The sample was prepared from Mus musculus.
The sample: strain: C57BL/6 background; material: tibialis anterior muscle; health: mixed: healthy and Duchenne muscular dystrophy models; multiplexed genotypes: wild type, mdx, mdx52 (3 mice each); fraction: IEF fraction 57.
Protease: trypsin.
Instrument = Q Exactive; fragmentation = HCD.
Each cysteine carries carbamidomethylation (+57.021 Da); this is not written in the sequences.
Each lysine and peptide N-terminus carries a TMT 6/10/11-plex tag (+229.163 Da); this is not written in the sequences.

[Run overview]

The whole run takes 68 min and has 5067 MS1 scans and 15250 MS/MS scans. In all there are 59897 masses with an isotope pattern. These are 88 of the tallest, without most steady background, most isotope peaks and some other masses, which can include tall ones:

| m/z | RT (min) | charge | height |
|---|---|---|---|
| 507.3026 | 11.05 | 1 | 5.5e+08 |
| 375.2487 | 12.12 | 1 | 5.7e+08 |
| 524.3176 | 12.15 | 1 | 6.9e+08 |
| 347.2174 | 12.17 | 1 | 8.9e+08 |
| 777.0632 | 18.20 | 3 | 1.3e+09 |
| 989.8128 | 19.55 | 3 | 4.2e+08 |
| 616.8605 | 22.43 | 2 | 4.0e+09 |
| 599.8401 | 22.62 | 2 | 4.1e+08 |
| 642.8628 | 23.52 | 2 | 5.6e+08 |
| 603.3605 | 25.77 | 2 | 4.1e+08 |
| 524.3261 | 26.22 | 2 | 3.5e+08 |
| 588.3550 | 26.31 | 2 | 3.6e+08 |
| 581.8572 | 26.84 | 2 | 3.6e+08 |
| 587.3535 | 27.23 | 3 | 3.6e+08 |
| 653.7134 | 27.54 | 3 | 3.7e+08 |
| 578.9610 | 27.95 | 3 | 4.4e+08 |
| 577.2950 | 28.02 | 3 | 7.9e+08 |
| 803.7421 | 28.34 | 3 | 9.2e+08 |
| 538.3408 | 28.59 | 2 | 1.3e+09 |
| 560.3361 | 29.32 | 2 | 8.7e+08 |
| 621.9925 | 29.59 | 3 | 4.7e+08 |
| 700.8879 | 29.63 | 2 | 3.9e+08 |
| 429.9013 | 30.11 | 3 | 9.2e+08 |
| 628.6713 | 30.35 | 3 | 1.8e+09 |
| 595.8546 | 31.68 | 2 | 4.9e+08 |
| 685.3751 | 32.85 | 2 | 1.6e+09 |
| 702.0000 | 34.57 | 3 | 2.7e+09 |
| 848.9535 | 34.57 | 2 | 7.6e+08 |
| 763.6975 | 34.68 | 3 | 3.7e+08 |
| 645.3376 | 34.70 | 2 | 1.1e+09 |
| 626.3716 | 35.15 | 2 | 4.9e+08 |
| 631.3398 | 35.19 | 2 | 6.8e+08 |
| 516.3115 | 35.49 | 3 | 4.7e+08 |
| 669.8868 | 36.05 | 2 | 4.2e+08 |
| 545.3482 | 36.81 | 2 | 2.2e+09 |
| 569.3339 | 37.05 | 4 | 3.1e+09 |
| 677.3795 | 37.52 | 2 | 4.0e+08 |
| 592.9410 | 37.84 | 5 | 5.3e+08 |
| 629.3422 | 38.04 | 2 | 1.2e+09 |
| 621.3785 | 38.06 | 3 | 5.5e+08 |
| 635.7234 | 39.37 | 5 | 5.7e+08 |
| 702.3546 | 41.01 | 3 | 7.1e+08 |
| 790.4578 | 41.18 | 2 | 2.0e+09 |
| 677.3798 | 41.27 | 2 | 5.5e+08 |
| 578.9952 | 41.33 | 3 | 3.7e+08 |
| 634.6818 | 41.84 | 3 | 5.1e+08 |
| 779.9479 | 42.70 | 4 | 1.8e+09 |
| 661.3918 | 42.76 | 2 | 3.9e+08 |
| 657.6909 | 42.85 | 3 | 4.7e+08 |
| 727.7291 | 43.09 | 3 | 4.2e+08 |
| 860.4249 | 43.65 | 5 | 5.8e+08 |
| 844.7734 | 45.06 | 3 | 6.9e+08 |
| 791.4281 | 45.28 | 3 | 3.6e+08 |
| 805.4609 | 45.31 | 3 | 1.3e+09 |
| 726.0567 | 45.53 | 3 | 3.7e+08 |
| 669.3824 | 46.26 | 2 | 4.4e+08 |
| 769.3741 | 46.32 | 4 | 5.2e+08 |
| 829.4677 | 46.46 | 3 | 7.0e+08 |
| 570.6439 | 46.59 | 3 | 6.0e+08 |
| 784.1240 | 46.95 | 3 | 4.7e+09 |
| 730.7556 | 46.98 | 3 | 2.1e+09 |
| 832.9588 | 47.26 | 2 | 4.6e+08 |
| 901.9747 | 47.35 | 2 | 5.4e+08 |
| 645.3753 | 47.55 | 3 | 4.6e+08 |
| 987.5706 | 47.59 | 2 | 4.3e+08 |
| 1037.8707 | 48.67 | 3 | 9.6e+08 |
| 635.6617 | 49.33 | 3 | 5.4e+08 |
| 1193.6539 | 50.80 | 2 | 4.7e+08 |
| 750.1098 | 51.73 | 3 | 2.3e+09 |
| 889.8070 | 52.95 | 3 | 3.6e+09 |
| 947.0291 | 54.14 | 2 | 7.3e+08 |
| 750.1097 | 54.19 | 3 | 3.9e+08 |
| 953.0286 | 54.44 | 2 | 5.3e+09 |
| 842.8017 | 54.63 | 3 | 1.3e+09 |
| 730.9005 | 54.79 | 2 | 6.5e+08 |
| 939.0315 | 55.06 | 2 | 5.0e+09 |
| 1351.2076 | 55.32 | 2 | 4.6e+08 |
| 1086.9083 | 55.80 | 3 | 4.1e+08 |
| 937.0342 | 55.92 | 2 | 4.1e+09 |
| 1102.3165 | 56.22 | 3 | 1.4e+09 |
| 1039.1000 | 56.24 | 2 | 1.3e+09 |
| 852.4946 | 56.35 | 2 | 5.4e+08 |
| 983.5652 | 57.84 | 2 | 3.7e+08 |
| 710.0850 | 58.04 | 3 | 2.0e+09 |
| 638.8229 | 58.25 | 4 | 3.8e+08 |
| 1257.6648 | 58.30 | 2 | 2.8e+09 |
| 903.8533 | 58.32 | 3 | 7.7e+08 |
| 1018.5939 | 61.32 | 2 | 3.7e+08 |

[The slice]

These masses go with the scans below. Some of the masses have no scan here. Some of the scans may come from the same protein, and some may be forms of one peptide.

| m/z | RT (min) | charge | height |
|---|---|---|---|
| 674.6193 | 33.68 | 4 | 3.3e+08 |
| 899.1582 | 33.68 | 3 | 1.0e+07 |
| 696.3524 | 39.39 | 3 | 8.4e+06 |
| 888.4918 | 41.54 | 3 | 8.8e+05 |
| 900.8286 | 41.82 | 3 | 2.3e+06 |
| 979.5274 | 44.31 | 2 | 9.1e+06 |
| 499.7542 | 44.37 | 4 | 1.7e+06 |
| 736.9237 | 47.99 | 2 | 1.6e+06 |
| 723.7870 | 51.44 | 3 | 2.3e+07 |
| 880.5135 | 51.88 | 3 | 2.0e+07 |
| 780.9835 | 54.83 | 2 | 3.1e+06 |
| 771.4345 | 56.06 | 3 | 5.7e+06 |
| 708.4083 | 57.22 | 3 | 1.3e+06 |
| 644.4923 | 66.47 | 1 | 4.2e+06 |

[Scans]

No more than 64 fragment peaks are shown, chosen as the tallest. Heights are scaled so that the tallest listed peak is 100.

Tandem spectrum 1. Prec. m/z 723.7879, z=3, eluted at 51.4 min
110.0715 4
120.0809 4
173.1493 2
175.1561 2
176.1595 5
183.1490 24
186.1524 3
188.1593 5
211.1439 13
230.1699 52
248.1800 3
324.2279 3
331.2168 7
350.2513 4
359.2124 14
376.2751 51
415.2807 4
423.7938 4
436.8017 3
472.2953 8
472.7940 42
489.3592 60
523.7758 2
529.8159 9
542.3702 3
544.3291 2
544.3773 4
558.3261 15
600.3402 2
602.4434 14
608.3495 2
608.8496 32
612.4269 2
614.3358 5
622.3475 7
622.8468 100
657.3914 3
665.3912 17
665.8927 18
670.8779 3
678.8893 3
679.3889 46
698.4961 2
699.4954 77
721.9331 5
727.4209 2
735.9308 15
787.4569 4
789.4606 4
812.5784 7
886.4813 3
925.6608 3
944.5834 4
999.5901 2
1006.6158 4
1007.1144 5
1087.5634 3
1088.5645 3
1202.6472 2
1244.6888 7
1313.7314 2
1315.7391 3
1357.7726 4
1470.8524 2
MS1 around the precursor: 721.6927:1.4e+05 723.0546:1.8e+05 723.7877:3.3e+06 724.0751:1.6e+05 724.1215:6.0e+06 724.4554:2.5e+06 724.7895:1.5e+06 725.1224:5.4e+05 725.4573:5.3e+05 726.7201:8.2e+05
Labelled peaks: y1 (376.2751), y2 (489.3592), y3 (602.4434), y4 (699.4954), y4++ (350.2513), y5 (812.5784), y6 (925.6608), b1 (359.2124), b2 (472.2953), b3++ (415.2807), b4 (944.5834), b4++ (472.7940), b5++ (529.8159), b6++ (558.3261), b7 (1244.6888), b7++ (622.8468), b8 (1357.7726), b8++ (679.3889), b9 (1470.8524), b9++ (735.9308), b7-NH3++ (614.3358), b8-NH3++ (670.8779), b9-NH3++ (727.4209), a1 (331.2168), int. LP-CO (183.1490), int. LP (211.1439), int. LLP (324.2279), cleaved tag (230.1699)
What it could be: {"ELKDNGELLPILK": "99%"}

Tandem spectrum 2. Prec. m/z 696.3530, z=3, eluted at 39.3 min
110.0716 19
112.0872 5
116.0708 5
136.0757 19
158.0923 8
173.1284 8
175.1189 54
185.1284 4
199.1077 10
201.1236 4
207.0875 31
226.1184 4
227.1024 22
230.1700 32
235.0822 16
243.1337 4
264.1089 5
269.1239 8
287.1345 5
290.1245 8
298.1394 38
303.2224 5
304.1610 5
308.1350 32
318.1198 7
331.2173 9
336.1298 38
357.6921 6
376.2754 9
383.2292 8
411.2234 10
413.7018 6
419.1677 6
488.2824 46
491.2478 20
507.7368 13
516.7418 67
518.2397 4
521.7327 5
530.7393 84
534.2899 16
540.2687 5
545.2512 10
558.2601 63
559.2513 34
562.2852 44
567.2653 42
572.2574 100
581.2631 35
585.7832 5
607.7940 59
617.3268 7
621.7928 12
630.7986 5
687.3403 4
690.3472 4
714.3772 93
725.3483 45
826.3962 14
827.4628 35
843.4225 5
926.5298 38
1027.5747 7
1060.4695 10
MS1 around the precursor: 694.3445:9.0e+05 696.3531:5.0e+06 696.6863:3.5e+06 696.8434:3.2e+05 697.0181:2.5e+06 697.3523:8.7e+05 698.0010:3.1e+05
Labelled peaks: y1 (175.1189), y2 (304.1610), y4 (488.2824), y5 (617.3268), y6 (714.3772), y6++ (357.6921), y7 (827.4628), y8 (926.5298), y9 (1027.5747), b1 (331.2173), b2 (491.2478), b3 (562.2852), b4 (725.3483), b5 (826.3962), b7 (1060.4695), b7++ (530.7393), b8++ (581.2631), b9++ (630.7986), b10++ (687.3403), y1-NH3 (158.0923), y2-NH3 (287.1345), b7-H2O++ (521.7327), b8-H2O++ (572.2574), b9-H2O++ (621.7928), a1 (303.2224), a3 (534.2899), p-H2O+++ (690.3472), int. TV-CO (173.1284), int. AL (185.1284), int. PE-CO (199.1077), int. TV (201.1236), int. N(-nh3)H-CO (207.0875), int. PE (227.1024), int. N(-nh3)H (235.0822), int. LE (243.1337), int. PEA (298.1394), int. TN(-nh3)H-H2O (318.1198), int. TN(-nh3)H (336.1298), int. LPEA (411.2234), int. PEALE (540.2687), imm H (110.0716), imm R-NH3 (112.0872), imm Y (136.0757), cleaved tag (230.1700)
What it could be: {"TCAYTN(-nh3)HTVLPEALER": "75%"}

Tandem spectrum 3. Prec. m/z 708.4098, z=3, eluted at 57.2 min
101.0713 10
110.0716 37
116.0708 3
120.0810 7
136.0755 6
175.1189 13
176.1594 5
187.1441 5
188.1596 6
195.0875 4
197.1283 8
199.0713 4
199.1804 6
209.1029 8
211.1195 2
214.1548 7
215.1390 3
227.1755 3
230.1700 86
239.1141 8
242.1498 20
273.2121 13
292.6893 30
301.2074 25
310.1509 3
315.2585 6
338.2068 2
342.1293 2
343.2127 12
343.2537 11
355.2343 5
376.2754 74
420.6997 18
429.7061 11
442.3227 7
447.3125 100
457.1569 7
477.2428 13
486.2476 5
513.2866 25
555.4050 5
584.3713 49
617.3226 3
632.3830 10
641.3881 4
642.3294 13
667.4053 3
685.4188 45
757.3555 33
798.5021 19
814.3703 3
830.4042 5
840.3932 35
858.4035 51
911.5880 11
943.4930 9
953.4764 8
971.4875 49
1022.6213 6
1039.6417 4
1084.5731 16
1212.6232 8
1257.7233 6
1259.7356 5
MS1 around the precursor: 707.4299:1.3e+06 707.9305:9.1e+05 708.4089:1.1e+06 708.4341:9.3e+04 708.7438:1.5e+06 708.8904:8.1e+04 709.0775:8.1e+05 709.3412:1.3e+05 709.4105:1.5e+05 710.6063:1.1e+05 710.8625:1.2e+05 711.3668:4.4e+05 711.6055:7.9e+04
Labelled peaks: y1 (376.2754), y2 (447.3125), y3 (584.3713), y3++ (292.6893), y4 (685.4188), y4++ (343.2127), y5 (798.5021), y6 (911.5880), y7 (1039.6417), b1 (301.2074), b3 (513.2866), b4 (642.3294), b5 (757.3555), b6 (858.4035), b7 (971.4875), b8 (1084.5731), b9 (1212.6232), y4-H2O (667.4053), y7-NH3 (1022.6213), b6-H2O (840.3932), b7-H2O (953.4764), a1 (273.2121), a6 (830.4042), a7 (943.4930), int. TL-CO (187.1441), int. TL-H2O (197.1283), int. LI-CO (199.1804), int. HA (209.1029), int. TH-CO (211.1195), int. IQ-CO (214.1548), int. TL (215.1390), int. LI (227.1755), int. TH (239.1141), int. IQ (242.1498), int. THA (310.1509), int. PDE (342.1293), int. LIQ (355.2343), int. PDED (457.1569), imm Q (101.0713), imm H (110.0716), cleaved tag (230.1700)
What it could be: {"APDEDTLIQLLTHAK": "99%"}

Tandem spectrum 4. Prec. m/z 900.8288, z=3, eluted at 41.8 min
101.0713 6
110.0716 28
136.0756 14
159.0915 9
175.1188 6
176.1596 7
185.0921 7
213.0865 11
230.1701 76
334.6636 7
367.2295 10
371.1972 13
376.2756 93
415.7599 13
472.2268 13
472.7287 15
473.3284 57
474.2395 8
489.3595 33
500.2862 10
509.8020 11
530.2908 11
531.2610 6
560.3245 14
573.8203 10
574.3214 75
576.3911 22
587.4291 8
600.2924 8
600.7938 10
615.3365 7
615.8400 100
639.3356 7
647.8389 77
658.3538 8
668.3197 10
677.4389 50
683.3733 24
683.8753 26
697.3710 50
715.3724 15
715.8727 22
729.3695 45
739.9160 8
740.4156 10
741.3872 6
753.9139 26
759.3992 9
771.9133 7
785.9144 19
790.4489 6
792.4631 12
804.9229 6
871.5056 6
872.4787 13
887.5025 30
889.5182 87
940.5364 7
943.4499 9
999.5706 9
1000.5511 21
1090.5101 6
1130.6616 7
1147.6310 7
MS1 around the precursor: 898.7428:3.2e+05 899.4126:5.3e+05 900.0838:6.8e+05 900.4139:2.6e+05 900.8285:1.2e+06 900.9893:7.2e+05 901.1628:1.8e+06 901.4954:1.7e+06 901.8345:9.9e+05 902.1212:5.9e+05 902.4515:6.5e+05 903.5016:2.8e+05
Labelled peaks: y1 (376.2756), y2 (489.3595), y3 (576.3911), y4 (677.4389), y5 (792.4631), y6 (889.5182), y8 (1130.6616), b1 (587.4291), b4++ (415.7599), b6++ (509.8020), b7 (1147.6310), b7++ (574.3214), b8++ (647.8389), b9++ (729.3695), b10++ (785.9144), y6-H2O (871.5056), y7-H2O (999.5706), y7-NH3 (1000.5511), y7-H2O++ (500.2862), int. PD-CO (185.0921), int. PD (213.0865), imm Q (101.0713), imm Y (136.0756), cleaved tag (230.1701)
What it could be: {"KGGETSEM(ox)YLIQPDTSIK": "99%"}

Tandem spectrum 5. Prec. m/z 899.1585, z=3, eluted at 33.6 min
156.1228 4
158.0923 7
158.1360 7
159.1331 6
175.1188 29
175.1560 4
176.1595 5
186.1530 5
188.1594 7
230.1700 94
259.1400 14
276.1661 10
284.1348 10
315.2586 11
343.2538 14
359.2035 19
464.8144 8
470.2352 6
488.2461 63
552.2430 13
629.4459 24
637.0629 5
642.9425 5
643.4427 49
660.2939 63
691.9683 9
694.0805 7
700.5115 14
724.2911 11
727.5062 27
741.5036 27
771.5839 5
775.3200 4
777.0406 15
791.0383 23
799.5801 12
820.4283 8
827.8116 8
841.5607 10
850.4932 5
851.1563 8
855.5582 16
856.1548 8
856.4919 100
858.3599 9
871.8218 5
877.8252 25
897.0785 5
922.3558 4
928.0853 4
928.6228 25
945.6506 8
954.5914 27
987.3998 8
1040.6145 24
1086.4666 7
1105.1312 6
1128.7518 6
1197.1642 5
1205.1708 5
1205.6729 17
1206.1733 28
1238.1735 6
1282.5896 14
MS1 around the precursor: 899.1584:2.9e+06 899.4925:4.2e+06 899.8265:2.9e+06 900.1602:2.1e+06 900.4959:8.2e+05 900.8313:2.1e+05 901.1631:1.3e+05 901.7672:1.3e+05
Labelled peaks: y1 (175.1188), y2 (276.1661), y4 (552.2430), y6 (724.2911), b1 (343.2538), b2 (700.5115), b3 (799.5801), b4 (928.6228), b4++ (464.8144), b5++ (643.4427), b6++ (691.9683), b7++ (741.5036), b8++ (791.0383), b9++ (855.5582), y1-NH3 (158.0923), y2-NH3 (259.1400), y3-CH4SO (359.2035), y4-CH4SO (488.2461), y6-CH4SO (660.2939), y7-CH4SO (775.3200), y8-CH4SO (922.3558), a1 (315.2586), a3 (771.5839), p-CH4SO+++ (877.8252), cleaved tag (230.1700)
What it could be: {"IKVEKPVVEM(ox)DGDEM(ox)TR": "99%"}

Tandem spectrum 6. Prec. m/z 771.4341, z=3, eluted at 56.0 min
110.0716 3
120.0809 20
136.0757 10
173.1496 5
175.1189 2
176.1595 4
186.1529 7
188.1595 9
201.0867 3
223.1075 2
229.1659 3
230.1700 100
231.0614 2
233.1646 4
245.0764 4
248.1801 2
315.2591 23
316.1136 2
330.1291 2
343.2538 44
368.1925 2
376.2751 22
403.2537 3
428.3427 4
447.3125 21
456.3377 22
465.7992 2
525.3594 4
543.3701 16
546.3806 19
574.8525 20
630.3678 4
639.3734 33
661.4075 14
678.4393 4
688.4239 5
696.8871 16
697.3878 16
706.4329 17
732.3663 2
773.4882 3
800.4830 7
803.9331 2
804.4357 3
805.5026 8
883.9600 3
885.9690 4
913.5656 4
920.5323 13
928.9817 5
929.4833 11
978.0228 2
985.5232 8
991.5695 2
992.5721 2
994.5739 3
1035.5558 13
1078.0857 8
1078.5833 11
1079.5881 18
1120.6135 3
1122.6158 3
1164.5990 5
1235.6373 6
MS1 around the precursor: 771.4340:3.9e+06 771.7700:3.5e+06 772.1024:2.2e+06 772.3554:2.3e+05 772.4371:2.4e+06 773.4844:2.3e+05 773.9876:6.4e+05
Labelled peaks: y1 (376.2751), y2 (447.3125), y3 (546.3806), y4 (661.4075), y6++ (465.7992), y8++ (574.8525), y9++ (639.3734), y10++ (696.8871), y12++ (803.9331), y14++ (928.9817), y15++ (985.5232), b1 (343.2538), b2 (456.3377), b3 (543.3701), b4 (706.4329), b5 (805.5026), b6 (920.5323), b7 (1035.5558), b8 (1164.5990), b9 (1235.6373), b13++ (883.9600), y5-NH3 (800.4830), y6-NH3 (913.5656), y9-H2O++ (630.3678), b3-H2O (525.3594), b4-H2O (688.4239), a1 (315.2591), a2 (428.3427), a4 (678.4393), int. EA (201.0867), int. DD (231.0614), int. DE (245.0764), int. DEA (316.1136), int. VDD (330.1291), imm F (120.0809), imm Y (136.0757), cleaved tag (230.1700), y10++ isotope (697.3878), y12++ isotope (804.4357)
What it could be: {"LLSYVDDEAFIRDVAK": "99%"}

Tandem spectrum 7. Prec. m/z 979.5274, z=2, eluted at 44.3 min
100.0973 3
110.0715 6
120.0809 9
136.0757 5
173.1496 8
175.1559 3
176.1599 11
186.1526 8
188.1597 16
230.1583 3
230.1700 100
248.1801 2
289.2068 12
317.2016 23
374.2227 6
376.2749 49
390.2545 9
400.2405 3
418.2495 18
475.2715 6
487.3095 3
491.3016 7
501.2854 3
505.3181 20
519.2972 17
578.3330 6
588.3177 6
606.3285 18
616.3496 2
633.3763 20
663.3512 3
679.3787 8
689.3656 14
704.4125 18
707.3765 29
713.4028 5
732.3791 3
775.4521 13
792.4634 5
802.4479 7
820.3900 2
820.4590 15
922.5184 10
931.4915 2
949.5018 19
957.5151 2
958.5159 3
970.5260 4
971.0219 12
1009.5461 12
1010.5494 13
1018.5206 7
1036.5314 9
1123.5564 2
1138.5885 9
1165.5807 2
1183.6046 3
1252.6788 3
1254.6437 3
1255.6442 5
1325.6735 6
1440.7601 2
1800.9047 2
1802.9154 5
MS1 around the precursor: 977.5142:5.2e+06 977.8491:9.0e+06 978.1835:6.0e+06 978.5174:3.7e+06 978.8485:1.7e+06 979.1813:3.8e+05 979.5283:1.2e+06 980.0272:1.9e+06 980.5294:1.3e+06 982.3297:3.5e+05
Labelled peaks: y1 (376.2749), y2 (505.3181), y3 (633.3763), y4 (704.4125), y5 (775.4521), y6 (922.5184), y7 (1009.5461), y8 (1138.5885), b1 (317.2016), b2 (418.2495), b3 (519.2972), b4 (606.3285), b5 (707.3765), b6 (820.4590), b7 (949.5018), b8 (1036.5314), b9 (1183.6046), b10 (1254.6437), b11 (1325.6735), y2-H2O (487.3095), y3-NH3 (616.3496), b2-H2O (400.2405), b3-H2O (501.2854), b4-H2O (588.3177), b5-H2O (689.3656), b6-H2O (802.4479), b7-H2O (931.4915), b8-H2O (1018.5206), a1 (289.2068), a2 (390.2545), a3 (491.3016), a4 (578.3330), a5 (679.3787), a6 (792.4634), p-H2O++ (970.5260), p-NH3++ (971.0219), imm F (120.0809), cleaved tag (230.1700), y7 isotope (1010.5494)
What it could be: {"STTSTIESFAAQEK": "99%"}

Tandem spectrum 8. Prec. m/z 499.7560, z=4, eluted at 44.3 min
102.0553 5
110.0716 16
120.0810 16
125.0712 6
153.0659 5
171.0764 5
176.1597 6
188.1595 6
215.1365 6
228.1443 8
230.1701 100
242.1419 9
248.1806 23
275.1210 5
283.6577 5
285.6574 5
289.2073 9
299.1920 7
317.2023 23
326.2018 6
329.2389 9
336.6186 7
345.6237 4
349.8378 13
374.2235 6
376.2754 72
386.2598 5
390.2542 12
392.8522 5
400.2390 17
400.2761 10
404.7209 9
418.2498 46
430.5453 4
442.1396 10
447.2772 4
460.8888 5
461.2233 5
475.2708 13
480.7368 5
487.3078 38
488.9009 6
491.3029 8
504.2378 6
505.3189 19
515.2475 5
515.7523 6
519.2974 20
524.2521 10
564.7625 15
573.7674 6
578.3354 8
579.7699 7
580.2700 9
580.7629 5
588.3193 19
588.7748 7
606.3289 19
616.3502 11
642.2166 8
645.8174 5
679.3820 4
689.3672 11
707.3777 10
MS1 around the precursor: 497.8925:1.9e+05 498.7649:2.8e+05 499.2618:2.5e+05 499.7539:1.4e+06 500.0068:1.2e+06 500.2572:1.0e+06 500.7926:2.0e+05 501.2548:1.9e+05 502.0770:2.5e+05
Against scan 7, this peptide measures about 37.95 Da heavier. Recurring here: that scan's b1, b2, b3, b4, b5 and y1.
Labelled peaks: y1 (376.2754), y6++ (480.7368), y7++ (524.2521), y8++ (588.7748), b1 (317.2023), b2 (418.2498), b3 (519.2974), b4 (606.3289), b5 (707.3777), y7-H2O++ (515.2475), y8-H2O++ (579.7699), y8-NH3++ (580.2700), b2-H2O (400.2390), b4-H2O (588.3193), b5-H2O (689.3672), a1 (289.2073), a2 (390.2542), a3 (491.3029), a4 (578.3354), a5 (679.3820), imm E (102.0553), imm F (120.0810), cleaved tag (230.1701)
What it could be: {"STTSTIESFAAQEK plus a potassium ion in place of a proton (+37.956 Da), site not determined": "90%"}

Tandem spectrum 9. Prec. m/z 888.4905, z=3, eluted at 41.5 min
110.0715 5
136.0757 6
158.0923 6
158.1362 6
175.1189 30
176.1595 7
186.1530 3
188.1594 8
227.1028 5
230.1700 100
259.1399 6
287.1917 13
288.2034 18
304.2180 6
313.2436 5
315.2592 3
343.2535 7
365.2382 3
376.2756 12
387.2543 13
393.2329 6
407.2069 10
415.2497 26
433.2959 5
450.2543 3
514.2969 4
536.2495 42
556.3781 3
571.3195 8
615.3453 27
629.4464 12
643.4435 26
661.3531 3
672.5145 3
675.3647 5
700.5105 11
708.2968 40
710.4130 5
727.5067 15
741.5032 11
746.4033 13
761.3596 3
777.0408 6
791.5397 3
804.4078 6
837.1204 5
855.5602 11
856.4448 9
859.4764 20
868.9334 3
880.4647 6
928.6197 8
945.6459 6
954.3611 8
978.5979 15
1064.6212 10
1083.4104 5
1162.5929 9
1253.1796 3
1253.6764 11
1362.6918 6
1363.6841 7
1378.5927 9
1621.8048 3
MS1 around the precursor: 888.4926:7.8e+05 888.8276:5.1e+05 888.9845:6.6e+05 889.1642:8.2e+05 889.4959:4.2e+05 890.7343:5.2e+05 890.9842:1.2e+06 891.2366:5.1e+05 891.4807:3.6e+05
Relative to scan 5, this peptide measures about 32.00 Da lighter. Recurring here: that scan's b1, b2, b4, b5++, b7++, b9++ and y1.
Labelled peaks: y1 (175.1189), y3 (407.2069), y4 (536.2495), y6 (708.2968), y8 (954.3611), y9 (1083.4104), y12 (1378.5927), b1 (343.2535), b2 (700.5105), b4 (928.6197), b5++ (643.4435), b7++ (741.5032), b9++ (855.5602), b11++ (978.5979), b13++ (1064.6212), y1-NH3 (158.0923), y2-NH3 (259.1399), a1 (315.2592), a2 (672.5145), cleaved tag (230.1700)
What it could be: {"IKVEKPVVEMDGDEMTR": "90%"}

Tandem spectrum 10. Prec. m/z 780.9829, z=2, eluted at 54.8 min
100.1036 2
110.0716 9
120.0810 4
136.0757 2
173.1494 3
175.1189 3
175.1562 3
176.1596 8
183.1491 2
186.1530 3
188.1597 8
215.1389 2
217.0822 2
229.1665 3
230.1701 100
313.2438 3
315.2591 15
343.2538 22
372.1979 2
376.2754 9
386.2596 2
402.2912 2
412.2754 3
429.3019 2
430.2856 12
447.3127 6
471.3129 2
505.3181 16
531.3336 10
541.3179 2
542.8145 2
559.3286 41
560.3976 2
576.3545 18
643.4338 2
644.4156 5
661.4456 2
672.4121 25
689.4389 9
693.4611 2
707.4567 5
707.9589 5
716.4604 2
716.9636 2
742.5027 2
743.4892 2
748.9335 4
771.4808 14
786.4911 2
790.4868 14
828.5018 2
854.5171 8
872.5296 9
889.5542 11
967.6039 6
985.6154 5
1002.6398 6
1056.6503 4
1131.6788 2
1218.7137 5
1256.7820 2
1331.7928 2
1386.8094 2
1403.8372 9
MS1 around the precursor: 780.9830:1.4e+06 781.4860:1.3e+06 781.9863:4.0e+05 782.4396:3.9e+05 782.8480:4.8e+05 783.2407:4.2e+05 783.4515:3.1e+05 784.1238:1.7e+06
Labelled peaks: y2 (505.3181), y3 (576.3545), y4 (689.4389), y5 (790.4868), y6 (889.5542), y7 (1002.6398), y8 (1131.6788), y9 (1218.7137), b1 (343.2538), b2 (430.2856), b3 (559.3286), b4 (672.4121), b5 (771.4808), b6 (872.5296), b7 (985.6154), b8 (1056.6503), b9++ (707.4567), b2-H2O (412.2754), b3-H2O (541.3179), b6-H2O (854.5171), b7-H2O (967.6039), a1 (315.2591), a2 (402.2912), a3 (531.3336), a4 (644.4156), a5 (743.4892), int. TL (215.1389), int. SE (217.0822), int. AK (429.3019), int. TLAK (643.4338), cleaved tag (230.1701), b9++ isotope (707.9589)
What it could be: {"LSEIVTLAKE": "99%"}

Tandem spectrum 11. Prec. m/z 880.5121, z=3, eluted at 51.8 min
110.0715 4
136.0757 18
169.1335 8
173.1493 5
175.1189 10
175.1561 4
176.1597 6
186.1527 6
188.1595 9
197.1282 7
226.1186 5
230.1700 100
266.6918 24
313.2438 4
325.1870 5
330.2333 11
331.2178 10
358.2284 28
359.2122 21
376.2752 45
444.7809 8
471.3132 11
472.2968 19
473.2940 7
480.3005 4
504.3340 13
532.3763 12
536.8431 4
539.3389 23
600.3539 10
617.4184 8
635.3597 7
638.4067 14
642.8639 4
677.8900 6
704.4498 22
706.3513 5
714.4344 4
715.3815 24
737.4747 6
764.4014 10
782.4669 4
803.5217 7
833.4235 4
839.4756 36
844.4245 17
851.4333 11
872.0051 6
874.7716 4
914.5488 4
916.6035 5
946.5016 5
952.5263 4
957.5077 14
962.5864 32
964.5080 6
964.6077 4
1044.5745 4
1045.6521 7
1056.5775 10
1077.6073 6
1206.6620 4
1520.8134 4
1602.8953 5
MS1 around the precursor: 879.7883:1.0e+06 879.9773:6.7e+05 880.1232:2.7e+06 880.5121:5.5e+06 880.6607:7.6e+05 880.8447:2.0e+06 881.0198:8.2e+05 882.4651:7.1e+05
Labelled peaks: y1 (376.2752), y2 (539.3389), y3 (638.4067), y4 (737.4747), y6 (962.5864), b1 (359.2122), b2 (472.2968), b3 (635.3597), b4 (764.4014), b5 (851.4333), b7 (1077.6073), b10++ (839.4756), b5-H2O (833.4235), b6-H2O (946.5016), a1 (331.2178), int. PQV (325.1870), int. LQKD (714.4344), imm Y (136.0757), cleaved tag (230.1700)
What it could be: {"ELYESILQKDPQVVYK": "99%"}

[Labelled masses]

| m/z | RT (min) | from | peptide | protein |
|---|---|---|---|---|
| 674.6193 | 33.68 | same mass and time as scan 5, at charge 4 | IKVEKPVVEM(ox)DGDEM(ox)TR | Idh2 |
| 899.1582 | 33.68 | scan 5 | IKVEKPVVEM(ox)DGDEM(ox)TR | Idh2 |
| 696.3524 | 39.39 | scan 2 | TCAYTN(-nh3)HTVLPEALER (uncertain) | Pygm (or a close relative), if the peptide is right |
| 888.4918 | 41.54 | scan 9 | IKVEKPVVEMDGDEMTR | Idh2 |
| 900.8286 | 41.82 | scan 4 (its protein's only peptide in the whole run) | KGGETSEM(ox)YLIQPDTSIK | Fgb (rests on one peptide) |
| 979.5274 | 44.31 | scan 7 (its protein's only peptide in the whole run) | STTSTIESFAAQEK | Luc7l3 (rests on one peptide) |
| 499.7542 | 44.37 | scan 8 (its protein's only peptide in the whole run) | STTSTIESFAAQEK + a potassium ion in place of a proton (+37.956 Da) (site open) | Luc7l3 (rests on one peptide) |
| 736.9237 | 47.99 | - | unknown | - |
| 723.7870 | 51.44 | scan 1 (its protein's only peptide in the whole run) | ELKDNGELLPILK | Glrx3 (rests on one peptide) |
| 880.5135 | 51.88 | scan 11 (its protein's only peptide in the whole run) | ELYESILQKDPQVVYK | Tamm41 (rests on one peptide) |
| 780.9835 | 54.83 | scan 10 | LSEIVTLAKE | Sucla2 |
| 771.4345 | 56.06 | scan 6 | LLSYVDDEAFIRDVAK | Pygm |
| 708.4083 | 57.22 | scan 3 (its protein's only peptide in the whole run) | APDEDTLIQLLTHAK | Ptrh2 (rests on one peptide) |
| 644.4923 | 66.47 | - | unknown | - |